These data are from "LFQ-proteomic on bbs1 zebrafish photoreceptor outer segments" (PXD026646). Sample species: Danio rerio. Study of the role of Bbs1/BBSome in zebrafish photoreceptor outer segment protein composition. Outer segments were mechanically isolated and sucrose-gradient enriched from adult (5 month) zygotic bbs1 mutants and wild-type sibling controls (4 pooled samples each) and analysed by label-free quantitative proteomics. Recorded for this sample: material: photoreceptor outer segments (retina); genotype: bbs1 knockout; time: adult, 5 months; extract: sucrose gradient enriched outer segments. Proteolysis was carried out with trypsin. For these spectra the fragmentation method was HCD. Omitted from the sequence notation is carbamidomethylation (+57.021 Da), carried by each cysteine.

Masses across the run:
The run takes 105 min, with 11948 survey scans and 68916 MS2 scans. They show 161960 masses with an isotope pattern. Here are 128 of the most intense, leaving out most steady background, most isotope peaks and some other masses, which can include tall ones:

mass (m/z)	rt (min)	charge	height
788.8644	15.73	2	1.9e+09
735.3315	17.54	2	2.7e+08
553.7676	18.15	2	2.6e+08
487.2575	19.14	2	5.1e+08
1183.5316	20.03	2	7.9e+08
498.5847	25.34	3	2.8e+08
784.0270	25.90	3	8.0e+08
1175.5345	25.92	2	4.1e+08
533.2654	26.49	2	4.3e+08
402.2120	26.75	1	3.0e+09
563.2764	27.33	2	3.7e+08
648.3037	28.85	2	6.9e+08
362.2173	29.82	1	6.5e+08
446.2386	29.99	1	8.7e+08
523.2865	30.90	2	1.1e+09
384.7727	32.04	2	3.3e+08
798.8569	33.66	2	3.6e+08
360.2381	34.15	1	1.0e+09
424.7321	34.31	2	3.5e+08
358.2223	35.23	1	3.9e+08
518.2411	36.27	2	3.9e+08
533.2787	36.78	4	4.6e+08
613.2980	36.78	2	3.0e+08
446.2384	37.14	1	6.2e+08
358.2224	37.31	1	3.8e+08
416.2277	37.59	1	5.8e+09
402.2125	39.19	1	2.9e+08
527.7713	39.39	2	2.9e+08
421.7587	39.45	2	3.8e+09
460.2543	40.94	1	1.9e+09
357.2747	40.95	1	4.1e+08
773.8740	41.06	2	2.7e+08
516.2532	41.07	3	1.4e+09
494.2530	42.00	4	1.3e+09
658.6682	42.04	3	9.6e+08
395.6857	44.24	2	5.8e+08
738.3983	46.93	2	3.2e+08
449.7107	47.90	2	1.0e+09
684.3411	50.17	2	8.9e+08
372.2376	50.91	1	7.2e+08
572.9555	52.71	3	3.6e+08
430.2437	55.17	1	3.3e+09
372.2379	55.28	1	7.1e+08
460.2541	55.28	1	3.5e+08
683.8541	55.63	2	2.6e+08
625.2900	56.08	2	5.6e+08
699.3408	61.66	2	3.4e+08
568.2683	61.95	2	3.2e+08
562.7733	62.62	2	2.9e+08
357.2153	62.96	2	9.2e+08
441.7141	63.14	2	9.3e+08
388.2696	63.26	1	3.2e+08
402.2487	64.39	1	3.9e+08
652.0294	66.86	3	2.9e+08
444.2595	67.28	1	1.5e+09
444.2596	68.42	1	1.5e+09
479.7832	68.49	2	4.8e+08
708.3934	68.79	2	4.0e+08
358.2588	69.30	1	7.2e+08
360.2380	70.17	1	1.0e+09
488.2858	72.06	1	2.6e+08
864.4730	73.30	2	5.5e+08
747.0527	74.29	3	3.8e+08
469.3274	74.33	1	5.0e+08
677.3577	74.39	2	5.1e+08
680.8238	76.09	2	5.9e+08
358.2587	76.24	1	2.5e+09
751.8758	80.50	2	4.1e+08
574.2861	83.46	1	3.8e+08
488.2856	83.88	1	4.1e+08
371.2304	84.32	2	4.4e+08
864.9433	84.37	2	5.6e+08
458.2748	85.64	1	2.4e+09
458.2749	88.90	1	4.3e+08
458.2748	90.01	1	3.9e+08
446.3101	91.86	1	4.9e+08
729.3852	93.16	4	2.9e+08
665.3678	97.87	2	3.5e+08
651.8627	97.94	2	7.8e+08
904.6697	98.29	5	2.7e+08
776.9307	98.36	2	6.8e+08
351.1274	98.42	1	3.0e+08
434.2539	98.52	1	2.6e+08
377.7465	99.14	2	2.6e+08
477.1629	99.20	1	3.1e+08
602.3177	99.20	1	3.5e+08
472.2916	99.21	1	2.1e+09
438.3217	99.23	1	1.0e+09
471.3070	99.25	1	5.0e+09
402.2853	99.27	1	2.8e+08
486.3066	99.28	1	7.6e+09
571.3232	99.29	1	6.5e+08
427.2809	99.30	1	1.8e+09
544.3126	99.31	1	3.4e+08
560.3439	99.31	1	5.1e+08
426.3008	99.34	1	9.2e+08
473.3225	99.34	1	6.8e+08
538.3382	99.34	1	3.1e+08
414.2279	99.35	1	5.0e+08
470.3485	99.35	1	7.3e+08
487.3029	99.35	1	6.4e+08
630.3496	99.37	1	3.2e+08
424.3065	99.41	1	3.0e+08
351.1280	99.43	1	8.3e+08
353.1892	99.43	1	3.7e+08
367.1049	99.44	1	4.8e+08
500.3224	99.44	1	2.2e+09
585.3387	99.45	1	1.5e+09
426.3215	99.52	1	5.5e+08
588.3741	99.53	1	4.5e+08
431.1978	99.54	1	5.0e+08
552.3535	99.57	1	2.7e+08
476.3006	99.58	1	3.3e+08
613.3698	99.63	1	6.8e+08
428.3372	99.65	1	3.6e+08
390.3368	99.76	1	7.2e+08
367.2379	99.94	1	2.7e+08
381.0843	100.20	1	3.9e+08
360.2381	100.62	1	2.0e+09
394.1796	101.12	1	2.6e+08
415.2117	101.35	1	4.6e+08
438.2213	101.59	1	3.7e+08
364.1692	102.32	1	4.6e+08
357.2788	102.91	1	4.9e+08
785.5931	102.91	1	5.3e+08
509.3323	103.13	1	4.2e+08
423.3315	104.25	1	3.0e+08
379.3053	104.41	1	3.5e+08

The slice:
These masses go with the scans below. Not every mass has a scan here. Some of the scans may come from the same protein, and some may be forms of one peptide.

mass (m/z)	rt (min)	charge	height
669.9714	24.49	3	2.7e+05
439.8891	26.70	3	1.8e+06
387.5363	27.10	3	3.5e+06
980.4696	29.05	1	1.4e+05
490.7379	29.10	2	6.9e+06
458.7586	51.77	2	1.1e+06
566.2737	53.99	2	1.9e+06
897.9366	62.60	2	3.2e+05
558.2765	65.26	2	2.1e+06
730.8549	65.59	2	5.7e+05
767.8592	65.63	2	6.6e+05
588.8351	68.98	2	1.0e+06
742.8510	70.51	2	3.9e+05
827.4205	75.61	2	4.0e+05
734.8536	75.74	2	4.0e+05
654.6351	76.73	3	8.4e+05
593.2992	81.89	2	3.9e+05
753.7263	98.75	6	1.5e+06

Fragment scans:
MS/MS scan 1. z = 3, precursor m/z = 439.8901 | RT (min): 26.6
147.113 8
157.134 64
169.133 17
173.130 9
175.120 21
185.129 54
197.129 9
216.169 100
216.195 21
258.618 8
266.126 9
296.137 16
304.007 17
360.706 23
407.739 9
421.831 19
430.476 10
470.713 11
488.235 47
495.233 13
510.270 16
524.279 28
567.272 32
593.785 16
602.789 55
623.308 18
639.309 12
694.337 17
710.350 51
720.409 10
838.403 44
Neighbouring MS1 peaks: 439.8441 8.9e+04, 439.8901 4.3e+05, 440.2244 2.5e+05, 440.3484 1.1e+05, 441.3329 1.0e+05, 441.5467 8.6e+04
Interpreted peaks: 175.12 (y1 +R); 510.27 (y4 +SFT); 639.31 (y5 +E); 710.35 (y6 +A); 838.40 (y7 +Q); 488.24 (y8^2 +H); 567.27 (y10^2 +SA); 602.79 (y11^2 +A); 185.13 (b2 +LA); 593.79 (y11-H2O^2); 157.13 (a2); 266.13 (int(HQ)); 296.14 (int(SAH))
Peptide call: LASAHQAESFTR
Chance of being right: 0.99
Protein: Uncharacterized protein ccdc136b isoform X1 (ccdc136b, A0A8M2BBU7)

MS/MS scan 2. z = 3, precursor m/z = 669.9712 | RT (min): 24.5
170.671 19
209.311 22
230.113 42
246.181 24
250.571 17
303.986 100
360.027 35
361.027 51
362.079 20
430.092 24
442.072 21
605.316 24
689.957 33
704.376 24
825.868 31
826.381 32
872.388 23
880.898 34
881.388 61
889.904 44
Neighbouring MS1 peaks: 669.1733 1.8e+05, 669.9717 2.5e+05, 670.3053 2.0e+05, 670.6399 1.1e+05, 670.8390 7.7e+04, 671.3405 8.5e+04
Interpreted peaks: 246.18 (y2 +VK); 605.32 (y5 +ETE); 704.38 (y6 +V); 825.87 (y14^2); 889.90 (y15^2 +Q); 230.11 (b2 +TQ); 880.90 (y15-H2O^2); 881.39 (y15-NH3^2)
Peptide call: TQQNDTEKDDEVETEVK
Chance of being right: 0.90
Protein: Uncharacterized protein ccdc136b isoform X1 (ccdc136b, A0A8M2BBU7)

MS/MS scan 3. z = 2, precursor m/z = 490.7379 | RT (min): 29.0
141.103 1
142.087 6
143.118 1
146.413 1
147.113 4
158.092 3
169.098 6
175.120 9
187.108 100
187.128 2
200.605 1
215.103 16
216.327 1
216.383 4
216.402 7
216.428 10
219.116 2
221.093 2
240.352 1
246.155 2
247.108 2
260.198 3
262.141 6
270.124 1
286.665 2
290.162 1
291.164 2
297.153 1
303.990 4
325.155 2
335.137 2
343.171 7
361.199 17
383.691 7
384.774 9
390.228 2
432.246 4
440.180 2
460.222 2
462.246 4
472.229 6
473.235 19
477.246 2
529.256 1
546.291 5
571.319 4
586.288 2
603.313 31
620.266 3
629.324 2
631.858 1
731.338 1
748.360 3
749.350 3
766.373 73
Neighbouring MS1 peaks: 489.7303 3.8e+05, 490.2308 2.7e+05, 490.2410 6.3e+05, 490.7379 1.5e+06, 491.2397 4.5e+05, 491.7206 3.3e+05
Interpreted peaks: 147.11 (y1 +K); 262.14 (y2 +D); 432.25 (y4 +GL); 546.29 (y5 +N); 603.31 (y6 +G); 766.37 (y7 +Y); 383.69 (y7^2); 215.10 (b2 +DV); 586.29 (y6-NH3); 748.36 (y7-H2O); 749.35 (y7-NH3); 187.11 (a2); 221.09 (int(YG)); 335.14 (int(YGN))
Peptide call: DVYGNGLDK
Chance of being right: 0.99
Protein: Ammonium transporter Rh type B (rhbg, Q7T070)

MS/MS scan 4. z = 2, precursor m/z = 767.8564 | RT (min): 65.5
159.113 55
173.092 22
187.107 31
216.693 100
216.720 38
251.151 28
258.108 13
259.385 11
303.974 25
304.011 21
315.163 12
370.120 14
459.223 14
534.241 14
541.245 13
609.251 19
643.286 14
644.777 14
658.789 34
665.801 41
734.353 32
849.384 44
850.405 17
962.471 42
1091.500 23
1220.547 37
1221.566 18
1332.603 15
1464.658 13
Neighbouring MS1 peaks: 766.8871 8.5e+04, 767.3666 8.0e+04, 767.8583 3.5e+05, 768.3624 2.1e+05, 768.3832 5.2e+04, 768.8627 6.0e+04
Interpreted peaks: 534.24 (y4); 734.35 (y6 +SL); 849.38 (y7 +D); 962.47 (y8 +L); 1091.50 (y9 +E); 1220.55 (y10 +E); 187.11 (b2 +SV); 315.16 (b3 +Q); 665.80 (y11-H2O^2); 159.11 (a2); 258.11 (int(QE))
Peptide call: SVQEELDSLEEEK
Chance of being right: 0.99
Protein: Uncharacterized protein ccdc136b isoform X1 (ccdc136b, A0A8M2BBU7)

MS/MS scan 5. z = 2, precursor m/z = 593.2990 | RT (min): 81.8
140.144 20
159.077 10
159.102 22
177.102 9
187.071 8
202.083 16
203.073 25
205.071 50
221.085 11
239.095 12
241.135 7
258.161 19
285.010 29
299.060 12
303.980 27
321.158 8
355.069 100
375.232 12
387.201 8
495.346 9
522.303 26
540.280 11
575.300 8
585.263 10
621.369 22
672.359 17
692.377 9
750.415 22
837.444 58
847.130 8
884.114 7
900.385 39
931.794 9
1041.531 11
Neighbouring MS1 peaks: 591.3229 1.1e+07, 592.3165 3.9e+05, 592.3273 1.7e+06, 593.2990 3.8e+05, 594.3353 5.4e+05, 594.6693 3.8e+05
Interpreted peaks: 375.23 (y3 +SLR); 522.30 (y4 +F); 621.37 (y5 +V); 750.42 (y6 +E); 837.44 (y7 +S); 1041.53 (y9 +GF); 202.08 (b3 +SGG)
Peptide call: SGGFSEVFSLR
Chance of being right: 0.99
Protein: Uncharacterized protein ccdc136b isoform X1 (ccdc136b, A0A8M2BBU7)

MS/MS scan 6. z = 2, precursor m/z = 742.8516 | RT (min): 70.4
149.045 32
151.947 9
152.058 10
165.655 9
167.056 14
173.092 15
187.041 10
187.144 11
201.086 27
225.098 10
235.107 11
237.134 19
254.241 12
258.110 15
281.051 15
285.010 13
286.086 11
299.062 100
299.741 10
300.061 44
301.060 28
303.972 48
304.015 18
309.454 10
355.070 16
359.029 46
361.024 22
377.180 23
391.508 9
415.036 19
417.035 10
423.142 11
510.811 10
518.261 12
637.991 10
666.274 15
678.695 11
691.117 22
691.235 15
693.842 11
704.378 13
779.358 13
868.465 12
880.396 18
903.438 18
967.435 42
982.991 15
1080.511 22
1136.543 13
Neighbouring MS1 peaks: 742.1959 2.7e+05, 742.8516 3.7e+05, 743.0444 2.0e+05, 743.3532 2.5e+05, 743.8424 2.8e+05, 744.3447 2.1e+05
Interpreted peaks: 666.27 (y6); 779.36 (y7 +L); 880.40 (y8 +T); 967.44 (y9 +S); 1080.51 (y10 +I); 201.09 (b2 +AE); 258.11 (b3 +G); 518.26 (b5 +FI); 903.44 (y9-CH4SO); 173.09 (a2)
Peptide call: AEGFISTLEM[Oxidation]EGGK
Chance of being right: 0.99
Protein: Uncharacterized protein ccdc136b isoform X1 (ccdc136b, A0A8M2BBU7)

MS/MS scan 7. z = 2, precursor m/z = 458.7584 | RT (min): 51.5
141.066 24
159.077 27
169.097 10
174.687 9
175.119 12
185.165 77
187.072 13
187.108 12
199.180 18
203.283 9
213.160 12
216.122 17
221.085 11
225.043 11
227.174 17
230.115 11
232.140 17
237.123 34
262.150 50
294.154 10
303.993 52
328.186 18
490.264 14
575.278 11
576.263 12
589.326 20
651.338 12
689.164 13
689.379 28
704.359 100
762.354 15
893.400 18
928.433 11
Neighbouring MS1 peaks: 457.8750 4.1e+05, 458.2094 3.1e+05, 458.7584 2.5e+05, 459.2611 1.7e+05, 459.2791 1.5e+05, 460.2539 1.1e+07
Interpreted peaks: 175.12 (y1 +R); 262.15 (y2 +S); 490.26 (y4 +LD); 589.33 (y5 +V); 704.36 (y6 +D); 213.16 (b2 +LV); 328.19 (b3 +D); 237.12 (y4-NH3^2); 185.17 (a2)
Peptide call: LVDVLDSR
Chance of being right: 0.99
Protein: glycogenin glucosyltransferase (gyg1a, Q803Q1)

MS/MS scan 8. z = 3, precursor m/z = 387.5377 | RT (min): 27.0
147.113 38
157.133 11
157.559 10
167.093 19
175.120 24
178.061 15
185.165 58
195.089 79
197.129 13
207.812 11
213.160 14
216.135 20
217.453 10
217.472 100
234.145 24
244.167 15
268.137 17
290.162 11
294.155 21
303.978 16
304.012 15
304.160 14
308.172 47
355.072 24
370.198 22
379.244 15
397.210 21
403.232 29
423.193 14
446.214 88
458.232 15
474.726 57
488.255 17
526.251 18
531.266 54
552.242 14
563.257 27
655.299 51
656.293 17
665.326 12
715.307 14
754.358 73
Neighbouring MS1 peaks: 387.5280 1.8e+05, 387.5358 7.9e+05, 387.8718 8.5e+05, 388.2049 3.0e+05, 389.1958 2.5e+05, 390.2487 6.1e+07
Interpreted peaks: 147.11 (y1 +K); 234.15 (y2 +S); 397.21 (y3 +Y); 526.25 (y4 +E); 655.30 (y5 +E); 754.36 (y6 +V); 446.21 (y7^2 +H); 474.73 (y8^2 +G); 531.27 (y9^2 +L); 213.16 (b2 +VL); 216.14 (y2-H2O); 185.17 (a2); 167.09 (int(GH-CO)); 195.09 (int(GH)); 294.16 (int(GHV)); 308.17 (int(LGH))
Peptide call: VLGHVEEYSK
Chance of being right: 0.99
Protein: Very-long-chain (3R)-3-hydroxyacyl-CoA dehydratase (hacd2, A0A8M1PG07)

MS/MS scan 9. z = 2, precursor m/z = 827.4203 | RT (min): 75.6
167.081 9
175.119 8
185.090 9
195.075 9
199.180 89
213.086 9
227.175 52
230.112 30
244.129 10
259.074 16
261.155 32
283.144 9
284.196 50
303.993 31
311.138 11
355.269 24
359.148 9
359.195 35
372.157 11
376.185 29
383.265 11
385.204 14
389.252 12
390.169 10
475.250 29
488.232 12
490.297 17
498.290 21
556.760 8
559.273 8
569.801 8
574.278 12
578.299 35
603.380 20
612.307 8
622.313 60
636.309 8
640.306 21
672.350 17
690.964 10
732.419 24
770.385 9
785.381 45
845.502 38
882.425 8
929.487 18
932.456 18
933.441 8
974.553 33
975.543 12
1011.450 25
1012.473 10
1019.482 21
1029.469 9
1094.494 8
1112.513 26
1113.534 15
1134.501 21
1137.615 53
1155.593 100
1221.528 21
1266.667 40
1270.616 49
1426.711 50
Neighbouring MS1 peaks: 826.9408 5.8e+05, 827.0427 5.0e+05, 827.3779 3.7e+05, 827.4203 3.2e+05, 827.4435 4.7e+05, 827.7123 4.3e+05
Interpreted peaks: 175.12 (y1 +R); 389.25 (y3 +TL); 490.30 (y4 +T); 603.38 (y5 +L); 732.42 (y6 +E); 845.50 (y7 +L); 974.55 (y8 +E); 1137.62 (y9 +Y); 1266.67 (y10 +E)
Peptide call: GTTQEYELELTTLR
Chance of being right: 0.99
Protein: Uncharacterized protein ccdc136b isoform X1 (ccdc136b, A0A8M2BBU7)

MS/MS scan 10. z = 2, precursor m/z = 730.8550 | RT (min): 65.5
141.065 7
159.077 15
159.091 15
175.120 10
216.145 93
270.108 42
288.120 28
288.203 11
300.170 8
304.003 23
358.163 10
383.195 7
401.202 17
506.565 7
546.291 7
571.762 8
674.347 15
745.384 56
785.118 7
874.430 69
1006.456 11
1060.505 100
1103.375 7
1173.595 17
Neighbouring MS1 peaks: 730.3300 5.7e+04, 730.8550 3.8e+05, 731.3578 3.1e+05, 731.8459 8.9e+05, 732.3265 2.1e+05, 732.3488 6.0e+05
Interpreted peaks: 175.12 (y1 +R); 288.20 (y2 +L); 546.29 (y4 +EE); 674.35 (y5 +Q); 745.38 (y6 +A); 874.43 (y7 +E); 1060.51 (y8 +W); 1173.60 (y9 +L); 159.08 (b2 +AS); 288.12 (b3 +E); 401.20 (b4 +L); 141.07 (b2-H2O); 270.11 (b3-H2O); 383.20 (b4-H2O); 300.17 (int(LW)); 159.09 (immonium W)
Peptide call: ASELWEAQEELR
Chance of being right: 0.99
Protein: Uncharacterized protein ccdc136b isoform X1 (ccdc136b, A0A8M2BBU7)

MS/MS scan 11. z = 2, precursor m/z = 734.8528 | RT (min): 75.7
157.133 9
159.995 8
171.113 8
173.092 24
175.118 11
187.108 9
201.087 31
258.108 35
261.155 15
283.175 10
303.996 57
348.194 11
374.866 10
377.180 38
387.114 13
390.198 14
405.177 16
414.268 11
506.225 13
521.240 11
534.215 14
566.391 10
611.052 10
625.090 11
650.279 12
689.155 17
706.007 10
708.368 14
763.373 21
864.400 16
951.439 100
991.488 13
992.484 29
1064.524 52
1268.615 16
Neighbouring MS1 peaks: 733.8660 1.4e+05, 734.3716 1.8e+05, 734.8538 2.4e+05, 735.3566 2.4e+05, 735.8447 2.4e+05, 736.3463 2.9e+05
Against scan 6, this peptide measures about 16.00 Da lighter. The peaks in common include that scan's b2 and b3. Shifted by that mass: that scan's y6 to 650.28, y7 to 763.37, y8 to 864.40, y9 to 951.44, y10 to 1064.52.
Interpreted peaks: 261.16 (y3 +GGK); 390.20 (y4 +E); 521.24 (y5 +M); 650.28 (y6 +E); 763.37 (y7 +L); 864.40 (y8 +T); 951.44 (y9 +S); 1064.52 (y10 +I); 1268.62 (y12 +GF); 201.09 (b2 +AE); 258.11 (b3 +G); 405.18 (b4 +F); 187.11 (y2-NH3); 173.09 (a2); 377.18 (a4); 348.19 (int(FIS))
Peptide call: AEGFISTLEMEGGK
Chance of being right: 0.99
Protein: Uncharacterized protein ccdc136b isoform X1 (ccdc136b, A0A8M2BBU7)

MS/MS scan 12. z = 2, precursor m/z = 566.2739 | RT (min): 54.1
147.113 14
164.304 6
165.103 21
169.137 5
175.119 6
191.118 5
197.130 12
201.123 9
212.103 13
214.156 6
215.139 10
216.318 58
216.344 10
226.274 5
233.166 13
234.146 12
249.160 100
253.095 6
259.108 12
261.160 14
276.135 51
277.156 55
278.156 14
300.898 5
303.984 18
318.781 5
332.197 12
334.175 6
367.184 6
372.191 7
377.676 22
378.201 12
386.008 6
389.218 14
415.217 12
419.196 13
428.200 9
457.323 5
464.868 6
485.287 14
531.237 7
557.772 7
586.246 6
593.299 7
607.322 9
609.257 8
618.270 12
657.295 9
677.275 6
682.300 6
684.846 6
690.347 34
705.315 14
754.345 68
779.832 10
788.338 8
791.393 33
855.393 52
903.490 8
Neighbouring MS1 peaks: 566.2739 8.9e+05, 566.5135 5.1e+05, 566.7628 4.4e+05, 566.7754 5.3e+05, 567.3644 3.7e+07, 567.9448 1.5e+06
Interpreted peaks: 147.11 (y1 +K); 234.15 (y2 +S); 657.30 (y5 +FM[Oxidation]E); 754.35 (y6 +P); 377.68 (y6^2); 855.39 (y7 +T); 428.20 (y7^2); 277.16 (b2 +YL); 378.20 (b3 +T); 690.35 (y6-CH4SO); 791.39 (y7-CH4SO); 419.20 (y7-H2O^2); 249.16 (a2)
Peptide call: YLTPFM[Oxidation]ESK
Chance of being right: 0.98
Protein: Ammonium transporter Rh type B (rhbg, Q7T070)

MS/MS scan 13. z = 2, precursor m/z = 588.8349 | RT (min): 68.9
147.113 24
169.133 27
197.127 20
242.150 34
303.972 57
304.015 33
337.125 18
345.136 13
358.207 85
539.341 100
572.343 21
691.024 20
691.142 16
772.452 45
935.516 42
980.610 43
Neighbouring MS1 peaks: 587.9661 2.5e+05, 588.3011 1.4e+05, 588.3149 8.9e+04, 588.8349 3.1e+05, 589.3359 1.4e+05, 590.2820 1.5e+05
Interpreted peaks: 147.11 (y1 +K); 358.21 (y3 +PN); 572.34 (y5 +TL); 772.45 (y7 +SI); 935.52 (y8 +Y); 242.15 (b3 +AGL)
Peptide call: AGLYSITLPNK
Chance of being right: 0.99
Protein: Very-long-chain (3R)-3-hydroxyacyl-CoA dehydratase (hacd2, A0A8M1PG07)

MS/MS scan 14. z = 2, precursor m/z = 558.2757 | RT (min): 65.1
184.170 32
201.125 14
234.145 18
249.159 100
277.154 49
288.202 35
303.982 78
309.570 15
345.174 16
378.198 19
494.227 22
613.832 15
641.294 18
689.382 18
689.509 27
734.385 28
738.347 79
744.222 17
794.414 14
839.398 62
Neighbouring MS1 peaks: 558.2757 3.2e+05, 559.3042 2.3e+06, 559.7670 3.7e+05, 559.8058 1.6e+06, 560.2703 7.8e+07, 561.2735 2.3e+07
Against scan 12, this peptide measures about 16.00 Da lighter. Shared peaks include scan 12's b2, b3 and y2. Shifted by that mass: scan 12's y5 to 641.29, y6 to 738.35, y7 to 839.40.
Interpreted peaks: 234.15 (y2 +SK); 494.23 (y4 +ME); 641.29 (y5 +F); 738.35 (y6 +P); 839.40 (y7 +T); 277.15 (b2 +YL); 378.20 (b3 +T); 345.17 (y3-H2O); 249.16 (a2)
Peptide call: YLTPFMESK
Chance of being right: 0.99
Protein: Ammonium transporter Rh type B (rhbg, Q7T070)

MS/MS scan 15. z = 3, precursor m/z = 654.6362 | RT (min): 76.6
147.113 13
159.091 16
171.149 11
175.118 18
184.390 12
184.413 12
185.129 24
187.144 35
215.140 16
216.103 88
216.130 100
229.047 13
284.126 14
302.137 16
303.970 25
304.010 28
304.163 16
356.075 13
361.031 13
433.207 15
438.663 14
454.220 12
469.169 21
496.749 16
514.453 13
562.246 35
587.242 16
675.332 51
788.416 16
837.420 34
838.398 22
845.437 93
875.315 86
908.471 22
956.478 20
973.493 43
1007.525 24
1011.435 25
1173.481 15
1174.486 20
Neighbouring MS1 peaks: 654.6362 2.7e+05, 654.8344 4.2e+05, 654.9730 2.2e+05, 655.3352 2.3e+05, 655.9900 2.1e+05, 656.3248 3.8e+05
Interpreted peaks: 175.12 (y1 +R); 304.16 (y2 +E); 433.21 (y3 +E); 562.25 (y4 +E); 675.33 (y5 +L); 788.42 (y6 +L); 845.44 (y7 +G); 973.49 (y8 +Q); 469.17 (b4); 875.32 (b7 +YNE); 1173.48 (b10 +LQG); 587.24 (b10^2); 956.48 (y8-NH3); 1174.49 (b10+i)
Peptide call: HEDSYNELQGLLEEER as its M+1 isotope
Chance of being right: 0.99
Protein: Uncharacterized protein ccdc136b isoform X1 (ccdc136b, A0A8M2BBU7)

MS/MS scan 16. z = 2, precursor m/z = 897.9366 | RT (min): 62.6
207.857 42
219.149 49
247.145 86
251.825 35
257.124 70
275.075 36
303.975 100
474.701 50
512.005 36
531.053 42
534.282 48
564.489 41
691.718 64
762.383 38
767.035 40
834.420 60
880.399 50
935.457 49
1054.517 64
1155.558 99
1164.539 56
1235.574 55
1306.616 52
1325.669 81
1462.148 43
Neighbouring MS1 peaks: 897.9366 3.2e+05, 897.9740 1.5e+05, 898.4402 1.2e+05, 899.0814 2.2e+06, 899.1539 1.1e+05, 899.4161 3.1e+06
Interpreted peaks: 534.28 (y5); 935.46 (y8 +SQW); 1164.54 (y10 +DN); 1235.57 (y11 +A); 1306.62 (y12 +A); 247.15 (b2 +VF); 219.15 (a2)
Peptide call: VFLEAADNSQWSAQTK
Chance of being right: 0.90
Protein: Ammonium transporter Rh type B (rhbg, Q7T070)

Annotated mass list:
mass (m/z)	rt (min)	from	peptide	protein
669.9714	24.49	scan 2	TQQNDTEKDDEVETEVK	ccdc136b
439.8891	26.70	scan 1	LASAHQAESFTR	ccdc136b
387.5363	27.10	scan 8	VLGHVEEYSK	hacd2
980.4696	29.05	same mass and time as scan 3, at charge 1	DVYGNGLDK	rhbg
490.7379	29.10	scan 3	DVYGNGLDK	rhbg
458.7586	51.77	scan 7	LVDVLDSR	gyg1a
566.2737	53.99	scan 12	YLTPFM[Oxidation]ESK	rhbg
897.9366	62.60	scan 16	VFLEAADNSQWSAQTK	rhbg
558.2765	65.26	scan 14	YLTPFMESK	rhbg
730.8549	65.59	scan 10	ASELWEAQEELR	ccdc136b
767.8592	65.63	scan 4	SVQEELDSLEEEK	ccdc136b
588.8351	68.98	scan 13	AGLYSITLPNK	hacd2
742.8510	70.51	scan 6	AEGFISTLEM[Oxidation]EGGK	ccdc136b
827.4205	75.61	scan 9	GTTQEYELELTTLR	ccdc136b
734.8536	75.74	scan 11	AEGFISTLEMEGGK	ccdc136b
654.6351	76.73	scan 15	HEDSYNELQGLLEEER as its M+1 isotope	ccdc136b
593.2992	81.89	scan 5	SGGFSEVFSLR	ccdc136b
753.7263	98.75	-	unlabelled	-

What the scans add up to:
- Scans 1, 2, 4, 5, 6, 9, 10, 11 and 15: 8 peptides of Uncharacterized protein ccdc136b isoform X1 (ccdc136b, A0A8M2BBU7). These scans cover residues 116-143, 154-178, 221-234, 302-332 and 355-365 of its 460 residues.
- Scans 3, 12, 14 and 16: 3 peptides of Ammonium transporter Rh type B (rhbg, Q7T070). These scans cover residues 321-329 and 363-387 of its 459 residues.
- Scans 8 and 13: 2 peptides of Very-long-chain (3R)-3-hydroxyacyl-CoA dehydratase (hacd2, A0A8M1PG07). These scans cover residues 187-197 and 233-242 of its 244 residues.